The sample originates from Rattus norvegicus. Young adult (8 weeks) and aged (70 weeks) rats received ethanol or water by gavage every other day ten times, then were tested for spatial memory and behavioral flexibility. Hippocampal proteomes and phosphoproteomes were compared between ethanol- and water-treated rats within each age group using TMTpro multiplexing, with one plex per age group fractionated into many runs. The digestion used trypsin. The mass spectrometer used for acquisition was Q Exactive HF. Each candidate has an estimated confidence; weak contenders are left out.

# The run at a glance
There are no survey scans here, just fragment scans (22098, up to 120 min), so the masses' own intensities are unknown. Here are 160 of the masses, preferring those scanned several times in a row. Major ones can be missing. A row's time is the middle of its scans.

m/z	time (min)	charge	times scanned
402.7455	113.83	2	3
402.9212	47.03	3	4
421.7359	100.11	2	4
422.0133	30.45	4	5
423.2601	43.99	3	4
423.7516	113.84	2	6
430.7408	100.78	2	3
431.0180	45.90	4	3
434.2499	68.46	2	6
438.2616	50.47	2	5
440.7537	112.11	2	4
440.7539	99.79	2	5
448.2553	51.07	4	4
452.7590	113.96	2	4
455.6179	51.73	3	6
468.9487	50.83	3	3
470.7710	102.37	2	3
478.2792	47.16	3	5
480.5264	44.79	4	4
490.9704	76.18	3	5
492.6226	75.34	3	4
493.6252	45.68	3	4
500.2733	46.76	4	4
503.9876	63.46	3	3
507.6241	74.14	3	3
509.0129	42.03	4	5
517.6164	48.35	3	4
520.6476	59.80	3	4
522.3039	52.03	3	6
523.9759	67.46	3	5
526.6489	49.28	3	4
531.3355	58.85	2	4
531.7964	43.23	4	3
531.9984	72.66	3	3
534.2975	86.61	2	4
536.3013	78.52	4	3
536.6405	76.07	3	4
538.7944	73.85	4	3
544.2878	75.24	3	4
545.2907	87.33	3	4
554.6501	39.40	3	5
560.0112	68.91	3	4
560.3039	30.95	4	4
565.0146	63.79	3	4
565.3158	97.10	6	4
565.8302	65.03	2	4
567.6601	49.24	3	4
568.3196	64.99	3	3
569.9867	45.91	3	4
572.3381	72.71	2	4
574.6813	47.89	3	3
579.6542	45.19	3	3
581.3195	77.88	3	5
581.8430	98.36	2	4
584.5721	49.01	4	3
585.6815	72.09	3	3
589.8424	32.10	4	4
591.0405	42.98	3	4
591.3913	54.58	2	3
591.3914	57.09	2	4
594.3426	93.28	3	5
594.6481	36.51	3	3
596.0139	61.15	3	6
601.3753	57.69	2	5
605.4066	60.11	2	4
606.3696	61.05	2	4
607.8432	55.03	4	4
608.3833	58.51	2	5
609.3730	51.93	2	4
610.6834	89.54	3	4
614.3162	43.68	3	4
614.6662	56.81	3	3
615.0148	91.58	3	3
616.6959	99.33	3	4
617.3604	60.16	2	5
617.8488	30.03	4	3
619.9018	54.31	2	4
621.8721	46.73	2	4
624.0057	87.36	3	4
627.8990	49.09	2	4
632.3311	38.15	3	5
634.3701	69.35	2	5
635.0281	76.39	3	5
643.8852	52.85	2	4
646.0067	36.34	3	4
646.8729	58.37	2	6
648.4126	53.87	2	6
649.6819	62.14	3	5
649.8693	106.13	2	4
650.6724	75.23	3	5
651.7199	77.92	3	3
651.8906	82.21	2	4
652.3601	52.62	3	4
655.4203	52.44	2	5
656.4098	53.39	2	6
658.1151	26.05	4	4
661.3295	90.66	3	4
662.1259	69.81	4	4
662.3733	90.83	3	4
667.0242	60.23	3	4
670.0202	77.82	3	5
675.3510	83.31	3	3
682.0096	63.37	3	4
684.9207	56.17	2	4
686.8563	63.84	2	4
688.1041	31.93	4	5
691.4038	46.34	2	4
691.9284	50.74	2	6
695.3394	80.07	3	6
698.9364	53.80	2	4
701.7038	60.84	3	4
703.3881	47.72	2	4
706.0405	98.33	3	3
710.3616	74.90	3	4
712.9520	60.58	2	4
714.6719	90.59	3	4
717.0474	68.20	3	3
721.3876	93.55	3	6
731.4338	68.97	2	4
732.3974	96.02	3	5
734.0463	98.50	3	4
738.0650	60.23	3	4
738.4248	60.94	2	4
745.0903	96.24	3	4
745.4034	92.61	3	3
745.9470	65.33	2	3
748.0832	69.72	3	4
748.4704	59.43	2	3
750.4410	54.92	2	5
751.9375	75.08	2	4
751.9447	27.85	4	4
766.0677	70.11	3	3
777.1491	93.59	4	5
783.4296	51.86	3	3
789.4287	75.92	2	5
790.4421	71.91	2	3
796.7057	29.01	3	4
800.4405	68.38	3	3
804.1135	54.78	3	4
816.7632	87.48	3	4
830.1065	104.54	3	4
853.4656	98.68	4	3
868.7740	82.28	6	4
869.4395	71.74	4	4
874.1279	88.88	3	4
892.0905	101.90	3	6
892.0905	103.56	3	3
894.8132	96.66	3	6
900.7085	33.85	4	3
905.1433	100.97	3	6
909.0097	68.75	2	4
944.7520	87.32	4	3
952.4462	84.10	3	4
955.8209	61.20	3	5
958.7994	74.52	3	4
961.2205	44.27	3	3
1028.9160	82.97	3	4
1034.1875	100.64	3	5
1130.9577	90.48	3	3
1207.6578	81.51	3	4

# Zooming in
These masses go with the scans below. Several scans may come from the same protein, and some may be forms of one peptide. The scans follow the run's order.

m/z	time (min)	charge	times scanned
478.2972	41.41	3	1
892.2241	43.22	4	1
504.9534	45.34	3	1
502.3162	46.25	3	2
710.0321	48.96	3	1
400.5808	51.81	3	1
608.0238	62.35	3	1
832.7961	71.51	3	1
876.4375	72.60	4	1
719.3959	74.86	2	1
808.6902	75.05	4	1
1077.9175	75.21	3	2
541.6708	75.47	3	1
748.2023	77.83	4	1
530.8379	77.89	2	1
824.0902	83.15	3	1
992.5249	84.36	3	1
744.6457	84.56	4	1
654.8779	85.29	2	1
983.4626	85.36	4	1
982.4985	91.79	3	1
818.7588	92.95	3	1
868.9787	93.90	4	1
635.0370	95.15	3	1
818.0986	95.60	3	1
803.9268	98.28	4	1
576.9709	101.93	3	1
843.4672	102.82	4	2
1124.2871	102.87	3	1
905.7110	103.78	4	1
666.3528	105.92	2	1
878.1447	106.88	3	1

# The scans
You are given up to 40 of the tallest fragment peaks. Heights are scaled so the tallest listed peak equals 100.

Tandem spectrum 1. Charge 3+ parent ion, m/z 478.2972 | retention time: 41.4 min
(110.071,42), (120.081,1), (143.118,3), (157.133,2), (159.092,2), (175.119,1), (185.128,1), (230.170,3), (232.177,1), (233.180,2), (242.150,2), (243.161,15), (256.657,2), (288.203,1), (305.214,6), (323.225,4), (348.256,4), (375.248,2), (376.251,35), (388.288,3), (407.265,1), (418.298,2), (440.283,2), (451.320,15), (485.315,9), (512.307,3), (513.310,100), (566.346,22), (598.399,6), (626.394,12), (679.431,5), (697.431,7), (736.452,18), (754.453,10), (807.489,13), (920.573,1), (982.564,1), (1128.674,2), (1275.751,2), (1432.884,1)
Identified fragments:
m/z 451.32: y1 +K[TMTpro]
m/z 807.49: y4 +DQL
m/z 920.57: y5 +L
m/z 376.25: b1 +[TMTpro]-A
m/z 513.31: b2 +H
m/z 626.39: b3 +L
m/z 982.56: b6 +DQL
m/z 348.26: a1
m/z 485.32: a2
m/z 598.40: a3
m/z 1432.88: precursor
m/z 242.15: internal QL
m/z 110.07: imm H
m/z 305.21: cleaved tag
Top hit: [TMTpro]-AHLDQLK[TMTpro] 65%; or [TMTpro]-AHLQDLK[TMTpro] 15%; or other 20%
These differ by one swap of neighbours.

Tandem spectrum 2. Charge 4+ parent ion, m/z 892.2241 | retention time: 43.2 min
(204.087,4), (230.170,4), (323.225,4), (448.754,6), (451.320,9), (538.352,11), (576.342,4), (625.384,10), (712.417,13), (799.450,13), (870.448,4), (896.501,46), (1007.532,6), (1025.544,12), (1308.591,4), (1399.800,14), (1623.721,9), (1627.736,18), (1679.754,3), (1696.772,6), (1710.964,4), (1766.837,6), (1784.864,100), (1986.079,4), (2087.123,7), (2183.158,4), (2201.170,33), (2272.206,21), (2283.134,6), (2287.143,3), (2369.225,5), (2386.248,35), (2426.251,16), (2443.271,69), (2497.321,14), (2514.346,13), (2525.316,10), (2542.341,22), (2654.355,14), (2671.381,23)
Identified fragments:
m/z 451.32: y1 +K[TMTpro]
m/z 538.35: y2 +S
m/z 625.38: y3 +S
m/z 712.42: y4 +S
m/z 799.45: y5 +S
m/z 896.50: y6 +P
m/z 448.75: y6²⁺
m/z 1025.54: y7 +E
m/z 576.34: b2 +[TMTpro]-RD
m/z 870.45: b4 +YM
m/z 1399.80: b6 +PK[TMTpro]
m/z 1007.53: y7-H2O
m/z 2183.16: b14-NH3
Top hit: [TMTpro]-RDYMPK[TMTpro]PVNTSSTNANGVEPSSSSK[TMTpro] 90%

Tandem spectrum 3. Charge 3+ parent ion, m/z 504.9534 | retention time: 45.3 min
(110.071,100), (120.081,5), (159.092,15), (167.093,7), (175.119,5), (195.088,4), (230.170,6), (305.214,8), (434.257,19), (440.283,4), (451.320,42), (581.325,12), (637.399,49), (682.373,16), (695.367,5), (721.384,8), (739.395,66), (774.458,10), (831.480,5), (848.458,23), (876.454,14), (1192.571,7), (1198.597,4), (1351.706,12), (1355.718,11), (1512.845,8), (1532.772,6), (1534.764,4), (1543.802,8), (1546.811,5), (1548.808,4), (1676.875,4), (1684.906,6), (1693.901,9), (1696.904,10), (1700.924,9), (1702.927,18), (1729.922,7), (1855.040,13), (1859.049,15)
Identified fragments:
m/z 451.32: y1 +K[TMTpro]
m/z 637.40: y2 +W
m/z 774.46: y3 +H
m/z 831.48: y4 +G
m/z 434.26: b1 +[TMTpro]-E
m/z 581.33: b2 +F
m/z 682.37: b3 +T
m/z 739.40: b4 +G
m/z 876.45: b5 +H
m/z 721.38: b4-H2O
m/z 848.46: a5
m/z 1512.85: precursor
m/z 167.09: internal GH-CO
m/z 195.09: internal GH
m/z 110.07: imm H
m/z 120.08: imm F
m/z 159.09: imm W
m/z 305.21: cleaved tag
Top hit: [TMTpro]-EFTGHWK[TMTpro] 99%

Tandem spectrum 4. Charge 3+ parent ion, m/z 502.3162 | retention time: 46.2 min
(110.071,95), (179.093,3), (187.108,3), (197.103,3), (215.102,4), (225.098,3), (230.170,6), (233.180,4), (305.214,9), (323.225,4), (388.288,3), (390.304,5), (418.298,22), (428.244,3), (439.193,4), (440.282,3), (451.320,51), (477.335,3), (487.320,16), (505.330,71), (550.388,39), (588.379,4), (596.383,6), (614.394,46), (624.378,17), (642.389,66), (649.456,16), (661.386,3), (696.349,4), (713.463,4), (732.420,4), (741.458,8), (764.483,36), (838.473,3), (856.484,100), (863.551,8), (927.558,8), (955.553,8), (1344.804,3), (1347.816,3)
Identified fragments:
m/z 451.32: y1 +K[TMTpro]
m/z 550.39: y2 +V
m/z 649.46: y3 +V
m/z 764.48: y4 +D
m/z 863.55: y5 +V
m/z 418.30: b1 +[TMTpro]-L
m/z 505.33: b2 +S
m/z 642.39: b3 +H
m/z 741.46: b4 +V
m/z 856.48: b5 +D
m/z 955.55: b6 +V
m/z 487.32: b2-H2O
m/z 624.38: b3-H2O
m/z 838.47: b5-H2O
m/z 390.30: a1
m/z 477.34: a2
m/z 614.39: a3
m/z 713.46: a4
m/z 927.56: a6
m/z 187.11: internal VD-CO
m/z 197.10: internal SH-CO
m/z 215.10: internal VD
m/z 225.10: internal SH
m/z 439.19: internal SHVD
m/z 110.07: imm H
m/z 305.21: cleaved tag
Top hit: [TMTpro]-LSHVDVVK[TMTpro] 99%

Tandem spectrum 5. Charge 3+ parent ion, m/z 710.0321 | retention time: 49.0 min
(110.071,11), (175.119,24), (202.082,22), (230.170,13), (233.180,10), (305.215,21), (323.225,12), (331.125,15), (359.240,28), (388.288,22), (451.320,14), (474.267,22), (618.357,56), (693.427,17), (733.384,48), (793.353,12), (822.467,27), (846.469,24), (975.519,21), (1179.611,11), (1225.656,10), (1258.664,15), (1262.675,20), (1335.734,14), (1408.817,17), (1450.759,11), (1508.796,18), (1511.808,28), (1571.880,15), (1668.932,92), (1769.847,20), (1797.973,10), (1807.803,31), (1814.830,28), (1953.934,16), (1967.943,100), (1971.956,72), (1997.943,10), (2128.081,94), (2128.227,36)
Identified fragments:
m/z 175.12: y1 +R
m/z 359.24: y3 +LA
m/z 474.27: y4 +D
m/z 1335.73: y8
m/z 1450.76: y9 +D
m/z 793.35: b4
m/z 1225.66: b5 +K[TMTpro]
m/z 1769.85: b9
m/z 2128.08: precursor
m/z 305.22: cleaved tag
Top hit: [TMTpro]-EEDDK[TMTpro]WQDDLAR 90%

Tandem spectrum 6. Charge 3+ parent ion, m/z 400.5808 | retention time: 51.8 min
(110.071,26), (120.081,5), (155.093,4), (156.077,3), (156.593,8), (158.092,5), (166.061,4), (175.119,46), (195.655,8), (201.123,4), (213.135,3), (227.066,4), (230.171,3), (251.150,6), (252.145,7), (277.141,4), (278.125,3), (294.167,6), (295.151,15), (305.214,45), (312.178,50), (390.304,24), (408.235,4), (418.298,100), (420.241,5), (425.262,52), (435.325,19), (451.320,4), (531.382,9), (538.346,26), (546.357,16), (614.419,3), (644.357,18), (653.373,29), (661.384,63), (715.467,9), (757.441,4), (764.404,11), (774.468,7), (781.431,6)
Identified fragments:
m/z 175.12: y1 +R
m/z 312.18: y2 +H
m/z 156.59: y2²⁺
m/z 425.26: y3 +L
m/z 213.14: y3²⁺
m/z 538.35: y4 +L
m/z 653.37: y5 +D
m/z 781.43: y6 +Q
m/z 418.30: b1 +[TMTpro]-L
m/z 546.36: b2 +Q
m/z 661.38: b3 +D
m/z 774.47: b4 +L
m/z 158.09: y1-NH3
m/z 294.17: y2-H2O
m/z 295.15: y2-NH3
m/z 408.24: y3-NH3
m/z 764.40: y6-NH3
m/z 644.36: b3-NH3
m/z 757.44: b4-NH3
m/z 390.30: a1
m/z 251.15: internal LH
m/z 110.07: imm H
m/z 305.21: cleaved tag
Top hit: [TMTpro]-LQDLLHR as its M+1 isotope 90%

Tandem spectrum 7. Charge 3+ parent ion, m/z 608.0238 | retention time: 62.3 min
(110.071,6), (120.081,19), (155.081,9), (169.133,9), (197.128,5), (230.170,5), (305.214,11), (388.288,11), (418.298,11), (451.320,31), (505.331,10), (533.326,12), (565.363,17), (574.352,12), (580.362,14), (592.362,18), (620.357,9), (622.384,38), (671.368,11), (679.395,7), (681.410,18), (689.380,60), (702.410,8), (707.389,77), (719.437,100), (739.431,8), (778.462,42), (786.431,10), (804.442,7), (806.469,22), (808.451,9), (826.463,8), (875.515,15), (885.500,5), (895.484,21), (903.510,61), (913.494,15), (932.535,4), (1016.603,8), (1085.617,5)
Identified fragments:
m/z 451.32: y1 +K[TMTpro]
m/z 565.36: y2 +N
m/z 622.38: y3 +G
m/z 719.44: y4 +P
m/z 806.47: y5 +S
m/z 418.30: b1 +[TMTpro]-L
m/z 533.33: b2 +D
m/z 620.36: b3 +S
m/z 707.39: b4 +S
m/z 804.44: b5 +P
m/z 903.51: b6 +V
m/z 1016.60: b7 +L
m/z 702.41: y4-NH3
m/z 689.38: b4-H2O
m/z 786.43: b5-H2O
m/z 885.50: b6-H2O
m/z 1085.62: b8-H2O
m/z 505.33: a2
m/z 592.36: a3
m/z 679.40: a4
m/z 875.52: a6
m/z 155.08: internal PG
m/z 169.13: internal PV-CO
m/z 197.13: internal PV
m/z 305.21: cleaved tag
Top hit: [TMTpro]-LDSSPVLSPGNK[TMTpro] 99%

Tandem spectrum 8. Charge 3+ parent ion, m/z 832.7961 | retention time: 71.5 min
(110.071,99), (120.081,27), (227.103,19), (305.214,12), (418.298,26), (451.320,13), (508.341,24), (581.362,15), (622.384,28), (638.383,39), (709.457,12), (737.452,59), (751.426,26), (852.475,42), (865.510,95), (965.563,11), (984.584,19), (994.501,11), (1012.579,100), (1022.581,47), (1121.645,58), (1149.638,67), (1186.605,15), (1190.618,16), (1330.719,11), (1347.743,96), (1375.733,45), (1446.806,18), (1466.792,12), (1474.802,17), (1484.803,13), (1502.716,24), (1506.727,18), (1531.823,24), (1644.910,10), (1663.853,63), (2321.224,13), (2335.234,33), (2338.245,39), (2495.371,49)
Identified fragments:
m/z 451.32: y1 +K[TMTpro]
m/z 508.34: y2 +G
m/z 622.38: y3 +N
m/z 751.43: y4 +E
m/z 852.48: y5 +T
m/z 965.56: y6 +L
m/z 1022.58: y7 +G
m/z 1121.65: y8 +V
m/z 1347.74: y10 +PE
m/z 1484.80: y11 +H
m/z 418.30: b1 +[TMTpro]-L
m/z 581.36: b2 +Y
m/z 638.38: b3 +G
m/z 737.45: b4 +V
m/z 865.51: b5 +Q
m/z 1012.58: b6 +F
m/z 1149.64: b7 +H
m/z 1375.73: b9 +PE
m/z 1474.80: b10 +V
m/z 1531.82: b11 +G
m/z 1644.91: b12 +L
m/z 1330.72: y10-NH3
m/z 1466.79: y11-H2O
m/z 709.46: a4
m/z 984.58: a6
m/z 1446.81: a10
m/z 227.10: internal PE
m/z 110.07: imm H
m/z 120.08: imm F
m/z 305.21: cleaved tag
Top hit: [TMTpro]-LYGVQFHPEVGLTENGK[TMTpro] 99%

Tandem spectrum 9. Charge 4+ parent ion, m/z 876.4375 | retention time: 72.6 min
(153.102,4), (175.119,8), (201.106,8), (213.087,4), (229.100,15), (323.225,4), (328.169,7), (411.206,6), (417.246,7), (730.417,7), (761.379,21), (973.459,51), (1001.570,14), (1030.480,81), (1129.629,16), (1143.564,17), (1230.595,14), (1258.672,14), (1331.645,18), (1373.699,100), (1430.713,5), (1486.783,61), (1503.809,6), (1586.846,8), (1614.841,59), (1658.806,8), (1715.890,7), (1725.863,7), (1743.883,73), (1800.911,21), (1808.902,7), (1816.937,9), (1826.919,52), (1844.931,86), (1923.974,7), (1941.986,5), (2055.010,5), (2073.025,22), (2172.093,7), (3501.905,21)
Identified fragments:
m/z 175.12: y1 +R
m/z 417.25: y3 +LE
m/z 761.38: y6 +TQD
m/z 973.46: y8 +PD
m/z 1030.48: y9 +G
m/z 1143.56: y10 +L
m/z 1230.60: y11 +S
m/z 1331.65: y12 +T
m/z 1430.71: y13 +V
m/z 1658.81: y15 +PM
m/z 730.42: b4
m/z 1001.57: b7 +TAV
m/z 1129.63: b8 +Q
m/z 1258.67: b9 +E
m/z 1373.70: b10 +D
m/z 1486.78: b11 +L
m/z 1614.84: b12 +Q
m/z 1743.88: b13 +E
m/z 1844.93: b14 +T
m/z 1941.99: b15 +P
m/z 2073.03: b16 +M
m/z 2172.09: b17 +V
m/z 1725.86: b13-H2O
m/z 1826.92: b14-H2O
m/z 1923.97: b15-H2O
m/z 2055.01: b16-H2O
m/z 1586.85: a12
m/z 1715.89: a13
m/z 1816.94: a14
m/z 201.11: internal PM-CO
m/z 213.09: internal PD
m/z 229.10: internal PM
m/z 328.17: internal PMV
Top hit: [TMTpro]-RPGDTAVQEDLQETPMVTSLGPDTQDLER 99%

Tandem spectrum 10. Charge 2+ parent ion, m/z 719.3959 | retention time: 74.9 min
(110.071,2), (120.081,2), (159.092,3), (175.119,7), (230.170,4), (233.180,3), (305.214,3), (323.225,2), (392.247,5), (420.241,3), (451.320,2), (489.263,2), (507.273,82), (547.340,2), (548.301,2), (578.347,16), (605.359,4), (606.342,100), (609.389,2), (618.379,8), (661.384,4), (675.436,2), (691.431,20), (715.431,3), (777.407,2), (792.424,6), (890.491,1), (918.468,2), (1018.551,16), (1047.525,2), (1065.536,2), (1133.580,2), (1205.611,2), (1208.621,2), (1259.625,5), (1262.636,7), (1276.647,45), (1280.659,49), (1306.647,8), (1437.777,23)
Identified fragments:
m/z 175.12: y1 +R
m/z 777.41: y6
m/z 890.49: y7 +L
m/z 1018.55: y8 +Q
m/z 420.24: b1 +[TMTpro]-D
m/z 548.30: b2 +Q
m/z 661.38: b3 +L
m/z 792.42: b4 +M
m/z 1065.54: b6 +WS
m/z 1047.53: b6-H2O
m/z 392.25: a1
m/z 1437.78: precursor
m/z 159.09: imm W
m/z 305.21: cleaved tag
Top hit: [TMTpro]-DQLMWSVVR 90%

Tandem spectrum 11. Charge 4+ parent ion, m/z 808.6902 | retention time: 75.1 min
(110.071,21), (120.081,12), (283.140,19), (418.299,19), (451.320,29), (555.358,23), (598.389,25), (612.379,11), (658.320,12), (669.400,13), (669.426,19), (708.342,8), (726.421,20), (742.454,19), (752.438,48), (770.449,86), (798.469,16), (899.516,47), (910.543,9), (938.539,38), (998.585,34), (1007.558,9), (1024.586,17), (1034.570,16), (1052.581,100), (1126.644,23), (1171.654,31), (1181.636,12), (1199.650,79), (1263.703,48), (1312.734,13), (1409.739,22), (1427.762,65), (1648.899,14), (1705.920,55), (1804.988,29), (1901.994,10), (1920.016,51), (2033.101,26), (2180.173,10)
Identified fragments:
m/z 451.32: y1 +K[TMTpro]
m/z 598.39: y2 +F
m/z 669.43: y3 +A
m/z 798.47: y4 +E
m/z 899.52: y5 +T
m/z 998.59: y6 +V
m/z 1126.64: y7 +Q
m/z 1263.70: y8 +H
m/z 1648.90: y13
m/z 1705.92: y14 +G
m/z 1804.99: y15 +V
m/z 1920.02: y16 +D
m/z 2033.10: y17 +L
m/z 2180.17: y18 +F
m/z 418.30: b1 +[TMTpro]-L
m/z 555.36: b2 +H
m/z 612.38: b3 +G
m/z 669.40: b4 +G
m/z 770.45: b5 +T
m/z 938.54: b7 +PA
m/z 1052.58: b8 +N
m/z 1199.65: b9 +F
m/z 1312.73: b10 +L
m/z 1427.76: b11 +D
m/z 1901.99: y16-H2O
m/z 752.44: b5-H2O
m/z 1034.57: b8-H2O
m/z 1181.64: b9-H2O
m/z 1409.74: b11-H2O
m/z 742.45: a5
m/z 910.54: a7
m/z 1024.59: a8
m/z 1171.65: a9
m/z 283.14: internal PAN
m/z 658.32: internal PANFLD
m/z 110.07: imm H
m/z 120.08: imm F
Top hit: [TMTpro]-LHGGTPANFLDVGGGATVHQVTEAFK[TMTpro] 99%

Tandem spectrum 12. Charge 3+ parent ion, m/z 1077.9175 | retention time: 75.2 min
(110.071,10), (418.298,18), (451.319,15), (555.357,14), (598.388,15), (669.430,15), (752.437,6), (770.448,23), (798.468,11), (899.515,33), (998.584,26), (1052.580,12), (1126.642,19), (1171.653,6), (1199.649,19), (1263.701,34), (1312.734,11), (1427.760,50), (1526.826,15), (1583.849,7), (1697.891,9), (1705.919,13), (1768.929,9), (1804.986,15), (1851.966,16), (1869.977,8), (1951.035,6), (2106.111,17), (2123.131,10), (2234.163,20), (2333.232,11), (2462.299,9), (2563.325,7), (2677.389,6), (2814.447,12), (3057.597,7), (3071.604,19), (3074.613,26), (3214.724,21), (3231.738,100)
The same neutral mass as scan 11, in a different charge state and at about the same time. The peaks in common include that scan's y3, y4, y5, y6, y7, y8, y14 and y15.
Identified fragments:
m/z 451.32: y1 +K[TMTpro]
m/z 598.39: y2 +F
m/z 669.43: y3 +A
m/z 798.47: y4 +E
m/z 899.52: y5 +T
m/z 998.58: y6 +V
m/z 1126.64: y7 +Q
m/z 1263.70: y8 +H
m/z 1705.92: y14
m/z 1804.99: y15 +V
m/z 2462.30: y21
m/z 2677.39: y24 +GGT
m/z 2814.45: y25 +H
m/z 418.30: b1 +[TMTpro]-L
m/z 555.36: b2 +H
m/z 770.45: b5 +GGT
m/z 1052.58: b8 +PAN
m/z 1199.65: b9 +F
m/z 1312.73: b10 +L
m/z 1427.76: b11 +D
m/z 1526.83: b12 +V
m/z 1583.85: b13 +G
m/z 1697.89: b15 +GG
m/z 1768.93: b16 +A
m/z 1869.98: b17 +T
m/z 2106.11: b19 +VH
m/z 2234.16: b20 +Q
m/z 2333.23: b21 +V
m/z 2563.33: b23 +TE
m/z 752.44: b5-H2O
m/z 1851.97: b17-H2O
m/z 1951.04: b18-H2O
m/z 1171.65: a9
m/z 3231.74: precursor
m/z 110.07: imm H
Top hit: [TMTpro]-LHGGTPANFLDVGGGATVHQVTEAFK[TMTpro] 99%

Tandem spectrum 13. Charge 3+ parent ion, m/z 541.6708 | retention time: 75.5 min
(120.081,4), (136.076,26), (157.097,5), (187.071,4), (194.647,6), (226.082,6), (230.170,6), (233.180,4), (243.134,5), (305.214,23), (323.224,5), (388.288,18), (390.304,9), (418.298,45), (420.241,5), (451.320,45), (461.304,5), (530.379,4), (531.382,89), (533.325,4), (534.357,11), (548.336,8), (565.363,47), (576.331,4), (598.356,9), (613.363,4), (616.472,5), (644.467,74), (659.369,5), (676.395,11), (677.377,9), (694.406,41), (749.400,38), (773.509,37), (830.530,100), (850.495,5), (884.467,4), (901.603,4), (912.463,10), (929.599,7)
Identified fragments:
m/z 451.32: y1 +K[TMTpro]
m/z 565.36: y2 +N
m/z 694.41: y3 +E
m/z 850.50: y5 +GV
m/z 418.30: b1 +[TMTpro]-L
m/z 531.38: b2 +L
m/z 644.47: b3 +L
m/z 773.51: b4 +E
m/z 830.53: b5 +G
m/z 929.60: b6 +V
m/z 548.34: y2-NH3
m/z 676.40: y3-H2O
m/z 677.38: y3-NH3
m/z 390.30: a1
m/z 616.47: a3
m/z 901.60: a6
m/z 157.10: internal GV
m/z 187.07: internal EG
m/z 243.13: internal LE
m/z 305.21: cleaved tag
Top hit: [TMTpro]-LLLEGVENK[TMTpro] 99%

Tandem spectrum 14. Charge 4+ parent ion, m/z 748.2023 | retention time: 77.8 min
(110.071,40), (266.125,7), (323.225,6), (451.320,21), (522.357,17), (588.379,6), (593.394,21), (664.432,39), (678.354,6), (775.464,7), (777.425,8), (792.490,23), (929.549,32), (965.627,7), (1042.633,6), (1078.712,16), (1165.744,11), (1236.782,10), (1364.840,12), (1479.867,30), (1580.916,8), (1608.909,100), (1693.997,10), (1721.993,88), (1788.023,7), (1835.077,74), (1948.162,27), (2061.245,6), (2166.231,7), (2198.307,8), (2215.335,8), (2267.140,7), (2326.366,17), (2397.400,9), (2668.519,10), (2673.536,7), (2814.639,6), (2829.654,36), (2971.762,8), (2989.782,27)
Identified fragments:
m/z 451.32: y1 +K[TMTpro]
m/z 522.36: y2 +A
m/z 593.39: y3 +A
m/z 664.43: y4 +A
m/z 792.49: y5 +Q
m/z 929.55: y6 +H
m/z 1042.63: y7 +L
m/z 965.63: b3 +[TMTpro]-DK[TMTpro]L
m/z 1078.71: b4 +L
m/z 1165.74: b5 +S
m/z 1236.78: b6 +A
m/z 1364.84: b7 +Q
m/z 1479.87: b8 +D
m/z 1608.91: b9 +E
m/z 1721.99: b10 +I
m/z 1835.08: b11 +L
m/z 1948.16: b12 +L
m/z 2061.25: b13 +L
m/z 2198.31: b14 +H
m/z 2326.37: b15 +Q
m/z 2397.40: b16 +A
m/z 775.46: y5-NH3
m/z 1580.92: a9
m/z 1694.00: a10
m/z 2989.78: precursor
m/z 266.13: internal HQ
m/z 110.07: imm H
Top hit: [TMTpro]-DK[TMTpro]LLSAQDEILLLHQAAAK[TMTpro] 99%

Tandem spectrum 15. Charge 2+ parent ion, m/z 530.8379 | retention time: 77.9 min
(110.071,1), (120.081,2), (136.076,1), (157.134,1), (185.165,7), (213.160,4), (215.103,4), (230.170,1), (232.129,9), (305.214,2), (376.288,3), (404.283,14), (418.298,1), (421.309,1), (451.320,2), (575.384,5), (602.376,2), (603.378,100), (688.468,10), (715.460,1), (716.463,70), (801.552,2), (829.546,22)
Identified fragments:
m/z 232.13: y2 +VN
m/z 404.28: b1 +[TMTpro]-V
m/z 603.38: b3 +QA
m/z 716.46: b4 +I
m/z 829.55: b5 +L
m/z 215.10: y2-NH3
m/z 376.29: a1
m/z 575.38: a3
m/z 688.47: a4
m/z 801.55: a5
m/z 185.17: internal LV-CO
m/z 213.16: internal LV
m/z 305.21: cleaved tag
Top hit: [TMTpro]-VQAILVN 90%

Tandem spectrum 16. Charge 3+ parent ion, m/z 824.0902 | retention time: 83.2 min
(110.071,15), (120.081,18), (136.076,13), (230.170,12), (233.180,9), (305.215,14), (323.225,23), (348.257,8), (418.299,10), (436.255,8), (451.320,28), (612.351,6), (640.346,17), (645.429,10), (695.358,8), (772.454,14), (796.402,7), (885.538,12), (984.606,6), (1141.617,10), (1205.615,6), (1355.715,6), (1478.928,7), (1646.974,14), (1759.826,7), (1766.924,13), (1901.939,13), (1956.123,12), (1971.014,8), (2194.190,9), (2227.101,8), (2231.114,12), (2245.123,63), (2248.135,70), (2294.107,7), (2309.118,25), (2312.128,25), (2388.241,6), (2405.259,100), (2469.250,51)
Identified fragments:
m/z 451.32: y1 +K[TMTpro]
m/z 436.26: b1 +[TMTpro]-M
m/z 640.35: b3 +GF
m/z 1759.83: b14
m/z 1355.72: y10-CH4SO
m/z 1766.92: y14-CH4SO
m/z 1971.01: y16-CH4SO
m/z 612.35: a3
m/z 120.08: imm F
m/z 305.22: cleaved tag
Top hit: [TMTpro]-MGFPSNIVDSAAENM[Oxidation]IK[TMTpro] plus a sodium ion in place of a proton (+21.982 Da), site not determined 40%; or other 60%

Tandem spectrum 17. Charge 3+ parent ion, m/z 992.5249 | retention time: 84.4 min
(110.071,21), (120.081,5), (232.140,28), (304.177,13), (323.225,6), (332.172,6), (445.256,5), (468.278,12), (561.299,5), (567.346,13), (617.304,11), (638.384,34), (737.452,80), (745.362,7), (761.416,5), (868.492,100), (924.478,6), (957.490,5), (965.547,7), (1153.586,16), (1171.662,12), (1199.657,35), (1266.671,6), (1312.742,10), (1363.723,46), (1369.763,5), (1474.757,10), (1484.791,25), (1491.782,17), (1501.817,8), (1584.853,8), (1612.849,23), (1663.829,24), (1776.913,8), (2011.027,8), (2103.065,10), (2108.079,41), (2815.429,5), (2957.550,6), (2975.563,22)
Identified fragments:
m/z 232.14: y2 +GR
m/z 561.30: y5 +TLD
m/z 761.42: y7 +TV
m/z 924.48: y8 +Y
m/z 1153.59: y11 +TGA
m/z 1266.67: y12 +L
m/z 1363.72: y13 +P
m/z 1491.78: y14 +Q
m/z 1663.83: y16 +GD
m/z 1776.91: y17 +I
m/z 957.49: y18²⁺ +H
m/z 2011.03: y19 +P
m/z 2108.08: y20 +P
m/z 468.28: b1 +[TMTpro]-Y
m/z 567.35: b2 +V
m/z 638.38: b3 +A
m/z 737.45: b4 +V
m/z 868.49: b5 +M
m/z 965.55: b6 +P
m/z 1199.66: b8 +PH
m/z 1312.74: b9 +I
m/z 1369.76: b10 +G
m/z 1484.79: b11 +D
m/z 1612.85: b12 +Q
m/z 1474.76: y14-NH3
m/z 1171.66: a8
m/z 1584.85: a12
m/z 2975.56: precursor
m/z 332.17: internal PPH
m/z 445.26: internal PPHI
m/z 617.30: internal PPHIGD
m/z 110.07: imm H
Top hit: [TMTpro]-YVAVMPPHIGDQPLTGAYTVTLDGR 99%

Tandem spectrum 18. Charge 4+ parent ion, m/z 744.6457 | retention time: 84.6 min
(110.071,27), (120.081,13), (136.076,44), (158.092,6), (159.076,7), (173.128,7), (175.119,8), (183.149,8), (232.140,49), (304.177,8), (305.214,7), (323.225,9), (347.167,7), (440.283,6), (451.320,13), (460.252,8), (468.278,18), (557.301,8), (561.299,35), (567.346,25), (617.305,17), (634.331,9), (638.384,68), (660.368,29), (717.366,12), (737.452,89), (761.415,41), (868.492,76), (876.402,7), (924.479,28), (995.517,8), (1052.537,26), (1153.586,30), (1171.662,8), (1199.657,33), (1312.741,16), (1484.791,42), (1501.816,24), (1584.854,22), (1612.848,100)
Same neutral mass as scan 17, in a different charge state and at about the same time. The peaks in common include scan 17's b9, b11, b12, y2, y5, y7, y8 and y11.
Identified fragments:
m/z 175.12: y1 +R
m/z 232.14: y2 +G
m/z 347.17: y3 +D
m/z 460.25: y4 +L
m/z 561.30: y5 +T
m/z 660.37: y6 +V
m/z 761.42: y7 +T
m/z 924.48: y8 +Y
m/z 995.52: y9 +A
m/z 1052.54: y10 +G
m/z 1153.59: y11 +T
m/z 468.28: b1 +[TMTpro]-Y
m/z 567.35: b2 +V
m/z 638.38: b3 +A
m/z 737.45: b4 +V
m/z 868.49: b5 +M
m/z 1199.66: b8 +PPH
m/z 1312.74: b9 +I
m/z 1484.79: b11 +GD
m/z 1612.85: b12 +Q
m/z 158.09: y1-NH3
m/z 440.28: a1
m/z 1171.66: a8
m/z 1584.85: a12
m/z 159.08: internal TG
m/z 617.31: internal PPHIGD
m/z 110.07: imm H
m/z 136.08: imm Y
m/z 305.21: cleaved tag
Top hit: [TMTpro]-YVAVMPPHIGDQPLTGAYTVTLDGR 99%

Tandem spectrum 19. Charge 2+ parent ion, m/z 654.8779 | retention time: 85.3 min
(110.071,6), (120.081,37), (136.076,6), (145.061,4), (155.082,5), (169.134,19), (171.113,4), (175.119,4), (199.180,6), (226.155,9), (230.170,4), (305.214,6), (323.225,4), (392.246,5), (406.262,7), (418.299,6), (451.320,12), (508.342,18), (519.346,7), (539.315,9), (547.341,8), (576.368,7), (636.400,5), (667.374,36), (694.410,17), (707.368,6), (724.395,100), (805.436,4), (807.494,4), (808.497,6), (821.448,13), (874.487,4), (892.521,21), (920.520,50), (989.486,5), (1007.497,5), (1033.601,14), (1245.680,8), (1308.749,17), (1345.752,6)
Identified fragments:
m/z 392.25: b1 +[TMTpro]-S
m/z 539.32: b2 +F
m/z 667.37: b3 +Q
m/z 724.40: b4 +G
m/z 821.45: b5 +P
m/z 920.52: b6 +V
m/z 1033.60: b7 +L
m/z 145.06: y2-H2O
m/z 707.37: b4-NH3
m/z 892.52: a6
m/z 1308.75: precursor
m/z 155.08: internal GP
m/z 171.11: internal IG
m/z 120.08: imm F
m/z 305.21: cleaved tag
Top hit: [TMTpro]-SFQGPVLIGS 99%

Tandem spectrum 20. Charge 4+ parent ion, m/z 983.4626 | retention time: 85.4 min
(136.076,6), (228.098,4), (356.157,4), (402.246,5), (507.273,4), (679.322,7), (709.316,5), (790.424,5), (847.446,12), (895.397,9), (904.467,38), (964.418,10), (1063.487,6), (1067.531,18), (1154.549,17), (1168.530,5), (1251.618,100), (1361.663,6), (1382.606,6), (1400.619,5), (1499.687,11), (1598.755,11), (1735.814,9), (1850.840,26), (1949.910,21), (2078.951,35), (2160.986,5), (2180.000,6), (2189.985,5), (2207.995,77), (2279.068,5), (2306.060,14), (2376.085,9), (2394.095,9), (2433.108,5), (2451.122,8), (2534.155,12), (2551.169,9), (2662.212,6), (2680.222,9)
Identified fragments:
m/z 402.25: y3 +VQR
m/z 790.42: y7
m/z 847.45: y8 +G
m/z 904.47: y9 +G
m/z 1067.53: y10 +Y
m/z 1251.62: y12 +PS
m/z 507.27: b2 +[TMTpro]-SD
m/z 679.32: b4 +GD
m/z 895.40: b6 +TD
m/z 1168.53: b9 +SVS
m/z 1400.62: b11 +TM
m/z 1499.69: b12 +V
m/z 1598.76: b13 +V
m/z 1735.81: b14 +H
m/z 1850.84: b15 +D
m/z 1949.91: b16 +V
m/z 2078.95: b17 +E
m/z 2208.00: b18 +E
m/z 2394.10: b20 +VS
m/z 2451.12: b21 +G
m/z 2680.22: b23 +TQ
m/z 1361.66: y13-H2O
m/z 964.42: b7-H2O
m/z 1063.49: b8-H2O
m/z 1382.61: b11-H2O
m/z 2189.99: b18-H2O
m/z 2376.09: b20-H2O
m/z 2433.11: b21-H2O
m/z 2534.16: b22-H2O
m/z 2180.00: a18
m/z 136.08: imm Y
Top hit: [TMTpro]-SDGDTDSVSTMVVHDVEEVSGTQPSYGGGTMVVQR 99%

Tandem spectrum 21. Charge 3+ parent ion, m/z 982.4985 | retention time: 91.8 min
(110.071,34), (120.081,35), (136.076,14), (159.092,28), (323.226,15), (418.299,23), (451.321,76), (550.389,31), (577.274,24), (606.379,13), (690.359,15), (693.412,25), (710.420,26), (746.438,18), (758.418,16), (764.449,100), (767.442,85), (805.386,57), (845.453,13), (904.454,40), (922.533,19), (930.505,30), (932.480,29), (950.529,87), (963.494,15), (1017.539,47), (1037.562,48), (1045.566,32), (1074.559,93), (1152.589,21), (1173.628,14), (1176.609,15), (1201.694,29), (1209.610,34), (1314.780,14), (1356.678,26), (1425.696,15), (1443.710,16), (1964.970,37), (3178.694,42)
Identified fragments:
m/z 451.32: y1 +K[TMTpro]
m/z 550.39: y2 +V
m/z 710.42: y3 +C[Carbamidomethyl]
m/z 767.44: y4 +G
m/z 930.51: y5 +Y
m/z 1017.54: y6 +S
m/z 1074.56: y7 +G
m/z 1173.63: y8 +V
m/z 418.30: b1 +[TMTpro]-I
m/z 606.38: b3 +ST
m/z 693.41: b4 +S
m/z 764.45: b5 +A
m/z 950.53: b6 +W
m/z 1037.56: b7 +S
m/z 1152.59: b8 +N[Deamidated]
m/z 1209.61: b9 +G
m/z 1356.68: b10 +F
m/z 1443.71: b11 +S
m/z 746.44: b5-H2O
m/z 1425.70: b11-H2O
m/z 922.53: a6
m/z 120.08: imm F
m/z 136.08: imm Y
m/z 159.09: imm W
Top hit: [TMTpro]-ISTSAWSN[Deamidated]GFSLDTVGSYGC[Carbamidomethyl]VK[TMTpro] 99%

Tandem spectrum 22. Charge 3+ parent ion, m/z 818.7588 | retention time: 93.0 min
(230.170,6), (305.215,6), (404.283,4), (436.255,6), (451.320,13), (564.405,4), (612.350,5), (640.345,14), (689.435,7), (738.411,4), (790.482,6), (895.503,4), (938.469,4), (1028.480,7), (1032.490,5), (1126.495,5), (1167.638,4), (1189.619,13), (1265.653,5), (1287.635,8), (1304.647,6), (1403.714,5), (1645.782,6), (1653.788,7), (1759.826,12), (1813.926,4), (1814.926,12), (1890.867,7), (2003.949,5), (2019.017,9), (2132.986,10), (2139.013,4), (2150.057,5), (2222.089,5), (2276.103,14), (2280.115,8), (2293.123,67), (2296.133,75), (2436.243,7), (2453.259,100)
Identified fragments:
m/z 451.32: y1 +K[TMTpro]
m/z 564.41: y2 +I
m/z 1167.64: y8
m/z 1304.65: y9 +D[Cation:Na]
m/z 1403.71: y10 +V
m/z 1814.93: y14
m/z 2019.02: y16 +GF
m/z 436.26: b1 +[TMTpro]-M
m/z 640.35: b3 +GF
m/z 938.47: b6 +PSN
m/z 1287.64: b9 +IVD[Cation:Na]
m/z 1645.78: b13
m/z 1759.83: b14 +N
m/z 1890.87: b15 +M
m/z 2003.95: b16 +I
m/z 612.35: a3
m/z 305.22: cleaved tag
Top hit: [TMTpro]-MGFPSNIVDSAAENMIK[TMTpro] and a sodium ion in place of a proton (+21.982 Da), position not fixed by the fragments 90%

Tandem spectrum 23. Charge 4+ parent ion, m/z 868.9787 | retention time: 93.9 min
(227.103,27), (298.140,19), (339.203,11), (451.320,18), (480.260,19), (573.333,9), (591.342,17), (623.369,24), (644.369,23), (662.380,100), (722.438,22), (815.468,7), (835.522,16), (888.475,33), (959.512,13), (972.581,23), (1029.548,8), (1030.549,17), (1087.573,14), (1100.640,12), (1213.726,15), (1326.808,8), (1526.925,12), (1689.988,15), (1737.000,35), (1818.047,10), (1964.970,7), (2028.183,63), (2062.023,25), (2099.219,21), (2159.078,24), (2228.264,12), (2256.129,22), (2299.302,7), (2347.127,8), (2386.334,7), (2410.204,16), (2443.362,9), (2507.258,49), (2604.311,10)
Identified fragments:
m/z 451.32: y1 +K[TMTpro]
m/z 623.37: y3 +GD
m/z 722.44: y4 +V
m/z 835.52: y5 +L
m/z 972.58: y6 +H
m/z 1100.64: y7 +Q
m/z 1213.73: y8 +L
m/z 1326.81: y9 +L
m/z 1526.93: y11 +SL
m/z 1689.99: y12 +Y
m/z 1818.05: y13 +Q
m/z 2028.18: y15 +PL
m/z 2099.22: y16 +A
m/z 2228.26: y17 +E
m/z 2299.30: y18 +A
m/z 2386.33: y19 +S
m/z 2443.36: y20 +G
m/z 591.34: b4
m/z 662.38: b5 +A
m/z 888.48: b7 +PE
m/z 959.51: b8 +A
m/z 1030.55: b9 +A
m/z 1087.57: b10 +G
m/z 573.33: b4-H2O
m/z 227.10: internal PE
m/z 298.14: internal APE
m/z 339.20: internal PLQ
Top hit: [TMTpro]-AGASAPEAAGSAEAPLQYSLLLQHLVGDK[TMTpro] 99%

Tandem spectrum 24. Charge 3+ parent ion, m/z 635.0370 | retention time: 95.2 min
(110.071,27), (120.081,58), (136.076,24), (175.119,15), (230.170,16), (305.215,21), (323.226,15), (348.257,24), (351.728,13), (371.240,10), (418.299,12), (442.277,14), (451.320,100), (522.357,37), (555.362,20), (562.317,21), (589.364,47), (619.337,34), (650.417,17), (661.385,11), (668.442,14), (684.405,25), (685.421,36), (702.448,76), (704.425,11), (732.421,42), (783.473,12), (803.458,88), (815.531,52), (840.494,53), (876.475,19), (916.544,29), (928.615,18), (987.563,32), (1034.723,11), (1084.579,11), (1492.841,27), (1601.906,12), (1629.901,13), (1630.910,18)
Identified fragments:
m/z 175.12: y1 +R
m/z 371.24: y3 +PV
m/z 442.28: y4 +A
m/z 555.36: y5 +L
m/z 684.41: y6 +E
m/z 783.47: y7 +V
m/z 840.49: y8 +G
m/z 987.56: y9 +F
m/z 562.32: b2 +[TMTpro]-QE
m/z 619.34: b3 +G
m/z 732.42: b4 +L
m/z 803.46: b5 +A
m/z 916.54: b6 +L
m/z 704.43: a4
m/z 120.08: imm F
m/z 305.22: cleaved tag
Top hit: [TMTpro]-QEGLALFGVELAPVR 99%

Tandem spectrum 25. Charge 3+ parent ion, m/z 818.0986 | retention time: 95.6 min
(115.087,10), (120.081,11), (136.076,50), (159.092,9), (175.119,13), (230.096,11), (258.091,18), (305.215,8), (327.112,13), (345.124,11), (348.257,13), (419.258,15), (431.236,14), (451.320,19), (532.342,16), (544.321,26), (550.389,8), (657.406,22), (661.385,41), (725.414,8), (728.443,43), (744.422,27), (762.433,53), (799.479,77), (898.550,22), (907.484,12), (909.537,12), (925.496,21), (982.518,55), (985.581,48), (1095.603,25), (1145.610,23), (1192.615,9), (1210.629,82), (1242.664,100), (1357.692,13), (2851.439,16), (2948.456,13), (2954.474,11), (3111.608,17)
Identified fragments:
m/z 175.12: y1 +R
m/z 431.24: y3 +QQ
m/z 544.32: y4 +L
m/z 657.41: y5 +I
m/z 728.44: y6 +A
m/z 799.48: y7 +A
m/z 898.55: y8 +V
m/z 985.58: y9 +S
m/z 1145.61: y10 +C[Carbamidomethyl]
m/z 1242.66: y11 +P
m/z 1357.69: y12 +D
m/z 419.26: b1 +[TMTpro]-N
m/z 532.34: b2 +L
m/z 661.39: b3 +E
m/z 762.43: b4 +T
m/z 925.50: b5 +Y
m/z 982.52: b6 +G
m/z 1095.60: b7 +L
m/z 1210.63: b8 +D
m/z 744.42: b4-H2O
m/z 907.48: b5-H2O
m/z 1192.62: b8-H2O
m/z 230.10: internal PC[Carbamidomethyl]-CO
m/z 258.09: internal PC[Carbamidomethyl]
m/z 327.11: internal PC[Carbamidomethyl]S-H2O
m/z 345.12: internal PC[Carbamidomethyl]S
m/z 136.08: imm Y
m/z 305.22: cleaved tag
Top hit: [TMTpro]-NLETYGLDPC[Carbamidomethyl]SVAAILQQR 99%

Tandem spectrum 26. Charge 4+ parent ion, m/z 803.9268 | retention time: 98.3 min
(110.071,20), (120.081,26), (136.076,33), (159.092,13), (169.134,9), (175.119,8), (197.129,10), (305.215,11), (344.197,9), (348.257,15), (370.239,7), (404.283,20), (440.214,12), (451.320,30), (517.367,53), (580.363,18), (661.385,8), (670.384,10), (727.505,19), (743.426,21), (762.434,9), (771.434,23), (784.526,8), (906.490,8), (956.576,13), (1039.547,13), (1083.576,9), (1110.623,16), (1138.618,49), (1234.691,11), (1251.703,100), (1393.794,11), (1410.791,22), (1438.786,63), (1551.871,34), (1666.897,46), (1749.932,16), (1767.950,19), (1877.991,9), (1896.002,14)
Identified fragments:
m/z 451.32: y1 +K[TMTpro]
m/z 580.36: y2 +E
m/z 743.43: y3 +Y
m/z 906.49: y4 +Y
m/z 404.28: b1 +[TMTpro]-V
m/z 517.37: b2 +I
m/z 727.51: b4 +PL
m/z 784.53: b5 +G
m/z 956.58: b7 +GD
m/z 344.20: internal PVF
m/z 440.21: internal PLGGD
m/z 120.08: imm F
m/z 136.08: imm Y
m/z 305.22: cleaved tag
Top hit: [TMTpro]-VIPLGGDC[Carbamidomethyl]TVYPVFVNEAAYYEK[TMTpro] 90%

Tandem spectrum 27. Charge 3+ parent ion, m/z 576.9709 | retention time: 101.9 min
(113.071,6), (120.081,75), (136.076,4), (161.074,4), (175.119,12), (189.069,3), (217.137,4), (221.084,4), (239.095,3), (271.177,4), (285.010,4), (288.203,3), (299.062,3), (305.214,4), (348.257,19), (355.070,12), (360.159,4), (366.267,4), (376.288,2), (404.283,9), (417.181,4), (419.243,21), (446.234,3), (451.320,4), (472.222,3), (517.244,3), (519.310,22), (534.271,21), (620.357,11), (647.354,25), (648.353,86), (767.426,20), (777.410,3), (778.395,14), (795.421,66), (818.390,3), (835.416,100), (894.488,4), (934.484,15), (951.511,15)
Identified fragments:
m/z 175.12: y1 +R
m/z 288.20: y2 +I
m/z 419.24: y3 +M
m/z 534.27: y4 +D
m/z 647.35: y5 +L
m/z 778.40: y6 +M
m/z 835.42: y7 +G
m/z 934.48: y8 +V
m/z 404.28: b1 +[TMTpro]-V
m/z 519.31: b2 +D
m/z 648.35: b3 +E
m/z 795.42: b4 +F
m/z 894.49: b5 +V
m/z 951.51: b6 +G
m/z 271.18: y2-NH3
m/z 517.24: y4-NH3
m/z 818.39: y7-NH3
m/z 777.41: b4-H2O
m/z 376.29: a1
m/z 620.36: a3
m/z 767.43: a4
m/z 161.07: internal GM-CO
m/z 189.07: internal GM
m/z 360.16: internal MLD
m/z 417.18: internal GMLD
m/z 120.08: imm F
m/z 305.21: cleaved tag
Top hit: [TMTpro]-VDEFVGMLDMIR 99%

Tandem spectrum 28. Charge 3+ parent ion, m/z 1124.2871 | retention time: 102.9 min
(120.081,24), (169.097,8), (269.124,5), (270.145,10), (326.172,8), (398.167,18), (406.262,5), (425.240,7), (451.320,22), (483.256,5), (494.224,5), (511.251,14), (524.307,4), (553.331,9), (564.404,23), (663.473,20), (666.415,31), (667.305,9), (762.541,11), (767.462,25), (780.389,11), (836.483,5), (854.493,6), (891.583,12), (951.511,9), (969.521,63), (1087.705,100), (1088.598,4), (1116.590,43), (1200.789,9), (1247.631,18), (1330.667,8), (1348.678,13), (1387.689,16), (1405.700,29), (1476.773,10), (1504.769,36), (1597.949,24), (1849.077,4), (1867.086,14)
Identified fragments:
m/z 451.32: y1 +K[TMTpro]
m/z 564.40: y2 +L
m/z 663.47: y3 +V
m/z 762.54: y4 +V
m/z 891.58: y5 +E
m/z 1087.71: y7 +PV
m/z 1200.79: y8 +I
m/z 1597.95: y12
m/z 1867.09: y15 +PAT
m/z 406.26: b1 +[TMTpro]-T
m/z 553.33: b2 +F
m/z 666.42: b3 +I
m/z 767.46: b4 +T
m/z 854.49: b5 +S
m/z 969.52: b6 +D
m/z 1116.59: b7 +F
m/z 1247.63: b8 +M
m/z 1348.68: b9 +T
m/z 1405.70: b10 +G
m/z 1504.77: b11 +V
m/z 1849.08: y15-H2O
m/z 836.48: b5-H2O
m/z 951.51: b6-H2O
m/z 1330.67: b9-H2O
m/z 1387.69: b10-H2O
m/z 1088.60: a7
m/z 1476.77: a11
m/z 169.10: internal PA
m/z 269.12: internal PGN
m/z 270.15: internal PAT
m/z 326.17: internal PVE
m/z 398.17: internal PGNE
m/z 425.24: internal PVEV
m/z 511.25: internal PGNEI
m/z 524.31: internal PVEVV
m/z 120.08: imm F
Top hit: [TMTpro]-TFITSDFMTGVPATPGNEIPVEVVLK[TMTpro] 99%

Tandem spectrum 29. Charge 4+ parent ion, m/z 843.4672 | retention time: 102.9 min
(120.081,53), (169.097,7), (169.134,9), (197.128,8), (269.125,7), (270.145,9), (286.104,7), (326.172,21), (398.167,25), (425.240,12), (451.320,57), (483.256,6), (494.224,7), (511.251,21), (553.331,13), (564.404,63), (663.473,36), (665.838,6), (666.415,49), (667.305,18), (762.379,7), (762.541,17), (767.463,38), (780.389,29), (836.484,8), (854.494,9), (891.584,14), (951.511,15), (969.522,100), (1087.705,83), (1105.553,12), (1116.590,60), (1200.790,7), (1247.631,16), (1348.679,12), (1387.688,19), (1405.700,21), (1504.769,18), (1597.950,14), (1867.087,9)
The same neutral mass as scan 28, in a different charge state and at about the same time. The peaks in common include that scan's y2, y3, y4, y5, y7, y8, y12 and y15.
Identified fragments:
m/z 451.32: y1 +K[TMTpro]
m/z 564.40: y2 +L
m/z 663.47: y3 +V
m/z 762.54: y4 +V
m/z 891.58: y5 +E
m/z 1087.71: y7 +PV
m/z 1200.79: y8 +I
m/z 1597.95: y12
m/z 1867.09: y15 +PAT
m/z 553.33: b2 +[TMTpro]-TF
m/z 666.42: b3 +I
m/z 767.46: b4 +T
m/z 854.49: b5 +S
m/z 969.52: b6 +D
m/z 1116.59: b7 +F
m/z 1247.63: b8 +M
m/z 1348.68: b9 +T
m/z 1405.70: b10 +G
m/z 1504.77: b11 +V
m/z 836.48: b5-H2O
m/z 951.51: b6-H2O
m/z 1387.69: b10-H2O
m/z 169.10: internal PA
m/z 169.13: internal VP-CO
m/z 197.13: internal VP
m/z 269.13: internal PGN
m/z 270.15: internal PAT
m/z 326.17: internal PVE
m/z 398.17: internal PGNE
m/z 425.24: internal PVEV
m/z 511.25: internal PGNEI
m/z 120.08: imm F
Top hit: [TMTpro]-TFITSDFMTGVPATPGNEIPVEVVLK[TMTpro] 99%

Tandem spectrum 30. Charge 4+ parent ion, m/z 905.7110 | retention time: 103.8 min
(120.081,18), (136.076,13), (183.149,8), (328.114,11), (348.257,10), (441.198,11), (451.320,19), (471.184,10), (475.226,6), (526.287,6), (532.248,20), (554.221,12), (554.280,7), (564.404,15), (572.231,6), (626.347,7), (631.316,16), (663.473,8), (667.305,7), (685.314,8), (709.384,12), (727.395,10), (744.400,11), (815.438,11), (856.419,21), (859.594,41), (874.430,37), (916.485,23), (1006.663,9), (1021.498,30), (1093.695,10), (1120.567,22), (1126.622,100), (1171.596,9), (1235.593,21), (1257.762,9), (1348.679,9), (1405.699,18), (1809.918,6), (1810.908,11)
Identified fragments:
m/z 475.23: y5
m/z 532.25: y6 +G
m/z 631.32: y7 +V
m/z 744.40: y8 +L
m/z 815.44: y9 +A
m/z 916.49: y10 +T
m/z 1126.62: y12 +PI
m/z 626.35: b3 +[TMTpro]-SSF
m/z 727.40: b4 +T
m/z 874.43: b5 +M[Oxidation]
m/z 1021.50: b6 +F
m/z 1120.57: b7 +V
m/z 1235.59: b8 +D
m/z 1348.68: b9 +L
m/z 1405.70: b10 +G
m/z 1809.92: b13 +IYQ
m/z 709.38: b4-H2O
m/z 856.42: b5-H2O
m/z 1171.60: b8-CH4SO
m/z 471.18: internal PGGSGD
m/z 120.08: imm F
m/z 136.08: imm Y
m/z 1810.91: b13 13C
Top hit: [TMTpro]-SSFTM[Oxidation]FVDLGIYQPGGSGDTIPITALVGGEGGR 99%

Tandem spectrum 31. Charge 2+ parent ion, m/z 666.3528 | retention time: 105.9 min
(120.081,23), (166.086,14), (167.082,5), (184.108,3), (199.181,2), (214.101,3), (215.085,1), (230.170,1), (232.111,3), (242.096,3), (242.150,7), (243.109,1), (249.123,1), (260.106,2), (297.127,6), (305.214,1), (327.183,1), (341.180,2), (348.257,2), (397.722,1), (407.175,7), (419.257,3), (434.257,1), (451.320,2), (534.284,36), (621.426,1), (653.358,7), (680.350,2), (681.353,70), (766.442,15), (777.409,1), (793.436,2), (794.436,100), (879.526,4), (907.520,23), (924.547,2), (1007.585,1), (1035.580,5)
Identified fragments:
m/z 166.09: y1 +F
m/z 297.13: y2 +M
m/z 419.26: b1 +[TMTpro]-N
m/z 534.28: b2 +D
m/z 681.35: b3 +F
m/z 794.44: b4 +L
m/z 907.52: b5 +I
m/z 1035.58: b6 +Q
m/z 407.18: y3-H2O
m/z 777.41: b4-NH3
m/z 653.36: a3
m/z 766.44: a4
m/z 879.53: a5
m/z 1007.59: a6
m/z 232.11: internal QM-CO
m/z 242.15: internal IQ
m/z 260.11: internal QM
m/z 120.08: imm F
m/z 305.21: cleaved tag
Top hit: [TMTpro]-NDFLIQMF 99%

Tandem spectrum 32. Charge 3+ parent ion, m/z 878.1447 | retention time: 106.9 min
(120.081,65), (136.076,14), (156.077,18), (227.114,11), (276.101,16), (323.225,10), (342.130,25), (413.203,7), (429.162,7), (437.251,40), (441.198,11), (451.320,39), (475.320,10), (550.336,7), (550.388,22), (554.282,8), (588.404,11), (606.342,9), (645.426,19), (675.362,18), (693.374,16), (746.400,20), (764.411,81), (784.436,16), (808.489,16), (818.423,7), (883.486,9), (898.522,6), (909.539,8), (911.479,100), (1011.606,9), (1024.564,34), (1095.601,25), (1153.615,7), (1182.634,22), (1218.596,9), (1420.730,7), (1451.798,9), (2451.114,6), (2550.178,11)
Identified fragments:
m/z 156.08: y1 +H
m/z 227.11: y2 +A
m/z 437.25: y4 +PL
m/z 550.34: y5 +L
m/z 784.44: y7 +SF
m/z 606.34: b3 +[TMTpro]-ATE
m/z 693.37: b4 +S
m/z 764.41: b5 +A
m/z 911.48: b6 +F
m/z 1024.56: b7 +I
m/z 1095.60: b8 +A
m/z 1182.63: b9 +S
m/z 675.36: b4-H2O
m/z 746.40: b5-H2O
m/z 883.49: a6
m/z 342.13: internal PED
m/z 429.16: internal SPED
m/z 441.20: internal PEDV
m/z 554.28: internal PEDVL
m/z 120.08: imm F
Top hit: [TMTpro]-ATESAFIASPEDVLISFLPLAH 99%

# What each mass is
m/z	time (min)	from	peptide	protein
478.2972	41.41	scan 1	[TMTpro]-AHLDQLK[TMTpro] (uncertain)	Snx25, if the peptide is right
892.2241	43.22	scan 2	[TMTpro]-RDYMPK[TMTpro]PVNTSSTNANGVEPSSSSK[TMTpro]	Sh3gl3
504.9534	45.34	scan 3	[TMTpro]-EFTGHWK[TMTpro]	Pbxip1
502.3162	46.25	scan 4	[TMTpro]-LSHVDVVK[TMTpro]	Snx25
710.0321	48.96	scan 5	[TMTpro]-EEDDK[TMTpro]WQDDLAR	Limch1
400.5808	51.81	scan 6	[TMTpro]-LQDLLHR as its M+1 isotope	-
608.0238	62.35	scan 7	[TMTpro]-LDSSPVLSPGNK[TMTpro]	Mink1
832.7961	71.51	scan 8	[TMTpro]-LYGVQFHPEVGLTENGK[TMTpro]	Gmps
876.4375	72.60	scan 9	[TMTpro]-RPGDTAVQEDLQETPMVTSLGPDTQDLER	Pbxip1
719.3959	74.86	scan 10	[TMTpro]-DQLMWSVVR	Vps13c
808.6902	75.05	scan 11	[TMTpro]-LHGGTPANFLDVGGGATVHQVTEAFK[TMTpro]	Sucla2
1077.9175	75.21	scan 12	[TMTpro]-LHGGTPANFLDVGGGATVHQVTEAFK[TMTpro]	Sucla2
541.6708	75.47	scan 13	[TMTpro]-LLLEGVENK[TMTpro]	Acsl1
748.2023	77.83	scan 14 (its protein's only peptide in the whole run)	[TMTpro]-DK[TMTpro]LLSAQDEILLLHQAAAK[TMTpro]	Slmap (rests on one peptide)
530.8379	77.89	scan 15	[TMTpro]-VQAILVN	Sucla2
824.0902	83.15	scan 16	[TMTpro]-MGFPSNIVDSAAENM[Oxidation]IK[TMTpro] with a sodium ion in place of a proton (+21.982 Da) (unlocalised) (only a guess)	Sucla2, if the peptide is right
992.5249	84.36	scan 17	[TMTpro]-YVAVMPPHIGDQPLTGAYTVTLDGR	Blvrb
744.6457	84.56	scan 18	[TMTpro]-YVAVMPPHIGDQPLTGAYTVTLDGR	Blvrb
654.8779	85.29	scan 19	[TMTpro]-SFQGPVLIGS	Sucla2
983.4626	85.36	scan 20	[TMTpro]-SDGDTDSVSTMVVHDVEEVSGTQPSYGGGTMVVQR	Mink1
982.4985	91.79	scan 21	[TMTpro]-ISTSAWSN[Deamidated]GFSLDTVGSYGC[Carbamidomethyl]VK[TMTpro]	Vps13c
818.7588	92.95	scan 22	[TMTpro]-MGFPSNIVDSAAENMIK[TMTpro], carrying a sodium ion in place of a proton (+21.982 Da) at an undetermined site	Sucla2
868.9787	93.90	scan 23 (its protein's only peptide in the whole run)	[TMTpro]-AGASAPEAAGSAEAPLQYSLLLQHLVGDK[TMTpro]	Timm22 (rests on one peptide)
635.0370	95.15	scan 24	[TMTpro]-QEGLALFGVELAPVR	Pbxip1
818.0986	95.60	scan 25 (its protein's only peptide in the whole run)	[TMTpro]-NLETYGLDPC[Carbamidomethyl]SVAAILQQR	Eif2d (rests on one peptide)
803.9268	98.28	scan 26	[TMTpro]-VIPLGGDC[Carbamidomethyl]TVYPVFVNEAAYYEK[TMTpro]	Aspa
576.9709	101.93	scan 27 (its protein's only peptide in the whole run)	[TMTpro]-VDEFVGMLDMIR	Bloc1s4 (rests on one peptide)
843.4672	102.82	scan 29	[TMTpro]-TFITSDFMTGVPATPGNEIPVEVVLK[TMTpro]	Gmps
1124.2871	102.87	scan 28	[TMTpro]-TFITSDFMTGVPATPGNEIPVEVVLK[TMTpro]	Gmps
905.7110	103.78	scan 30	[TMTpro]-SSFTM[Oxidation]FVDLGIYQPGGSGDTIPITALVGGEGGR	Mink1
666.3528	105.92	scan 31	[TMTpro]-NDFLIQMF	Aspa
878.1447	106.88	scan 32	[TMTpro]-ATESAFIASPEDVLISFLPLAH	Acsl1

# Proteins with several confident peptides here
- Scans 3, 9 and 24: 3 peptides of Pre-B-cell leukemia transcription factor-interacting protein 1 (Pbxip1, A2VD12). These scans cover residues 95-123, 508-514 and 588-602 of its 722 residues.
- Scans 7, 20 and 30: 3 peptides of Misshapen-like kinase 1 (Mink1, F1LP90). These scans cover residues 779-790, 860-894 and 953-985 of its 1336 residues.
- Scans 8, 28 and 29: 2 peptides of GMP synthase [glutamine-hydrolyzing] (Gmps, Q4V7C6). These scans cover residues 184-200 and 639-664 of its 693 residues.
- Scans 10 and 21: 2 peptides of Vacuolar protein sorting 13 homolog C (Vps13c, A0A8I5ZMR7). These scans cover residues 2792-2813 and 3367-3375 of its 3718 residues.
- Scans 11, 12, 15, 19 and 22: 4 peptides of Succinate--CoA ligase [ADP-forming] subunit beta, mitochondrial (Sucla2, A0A8I6A1U8). These scans cover residues 178-187, 228-244, 325-350 and 358-364 of its 451 residues. Scan 16 may belong here too.
- Scans 13 and 32: 2 peptides of Long-chain-fatty-acid--CoA ligase 1 (Acsl1, P18163). These scans cover residues 209-217 and 304-325 of its 699 residues.
- Scans 26 and 31: 2 peptides of Aspartoacylase (Aspa, Q9R1T5). These scans cover residues 132-139 and 268-290 of its 312 residues.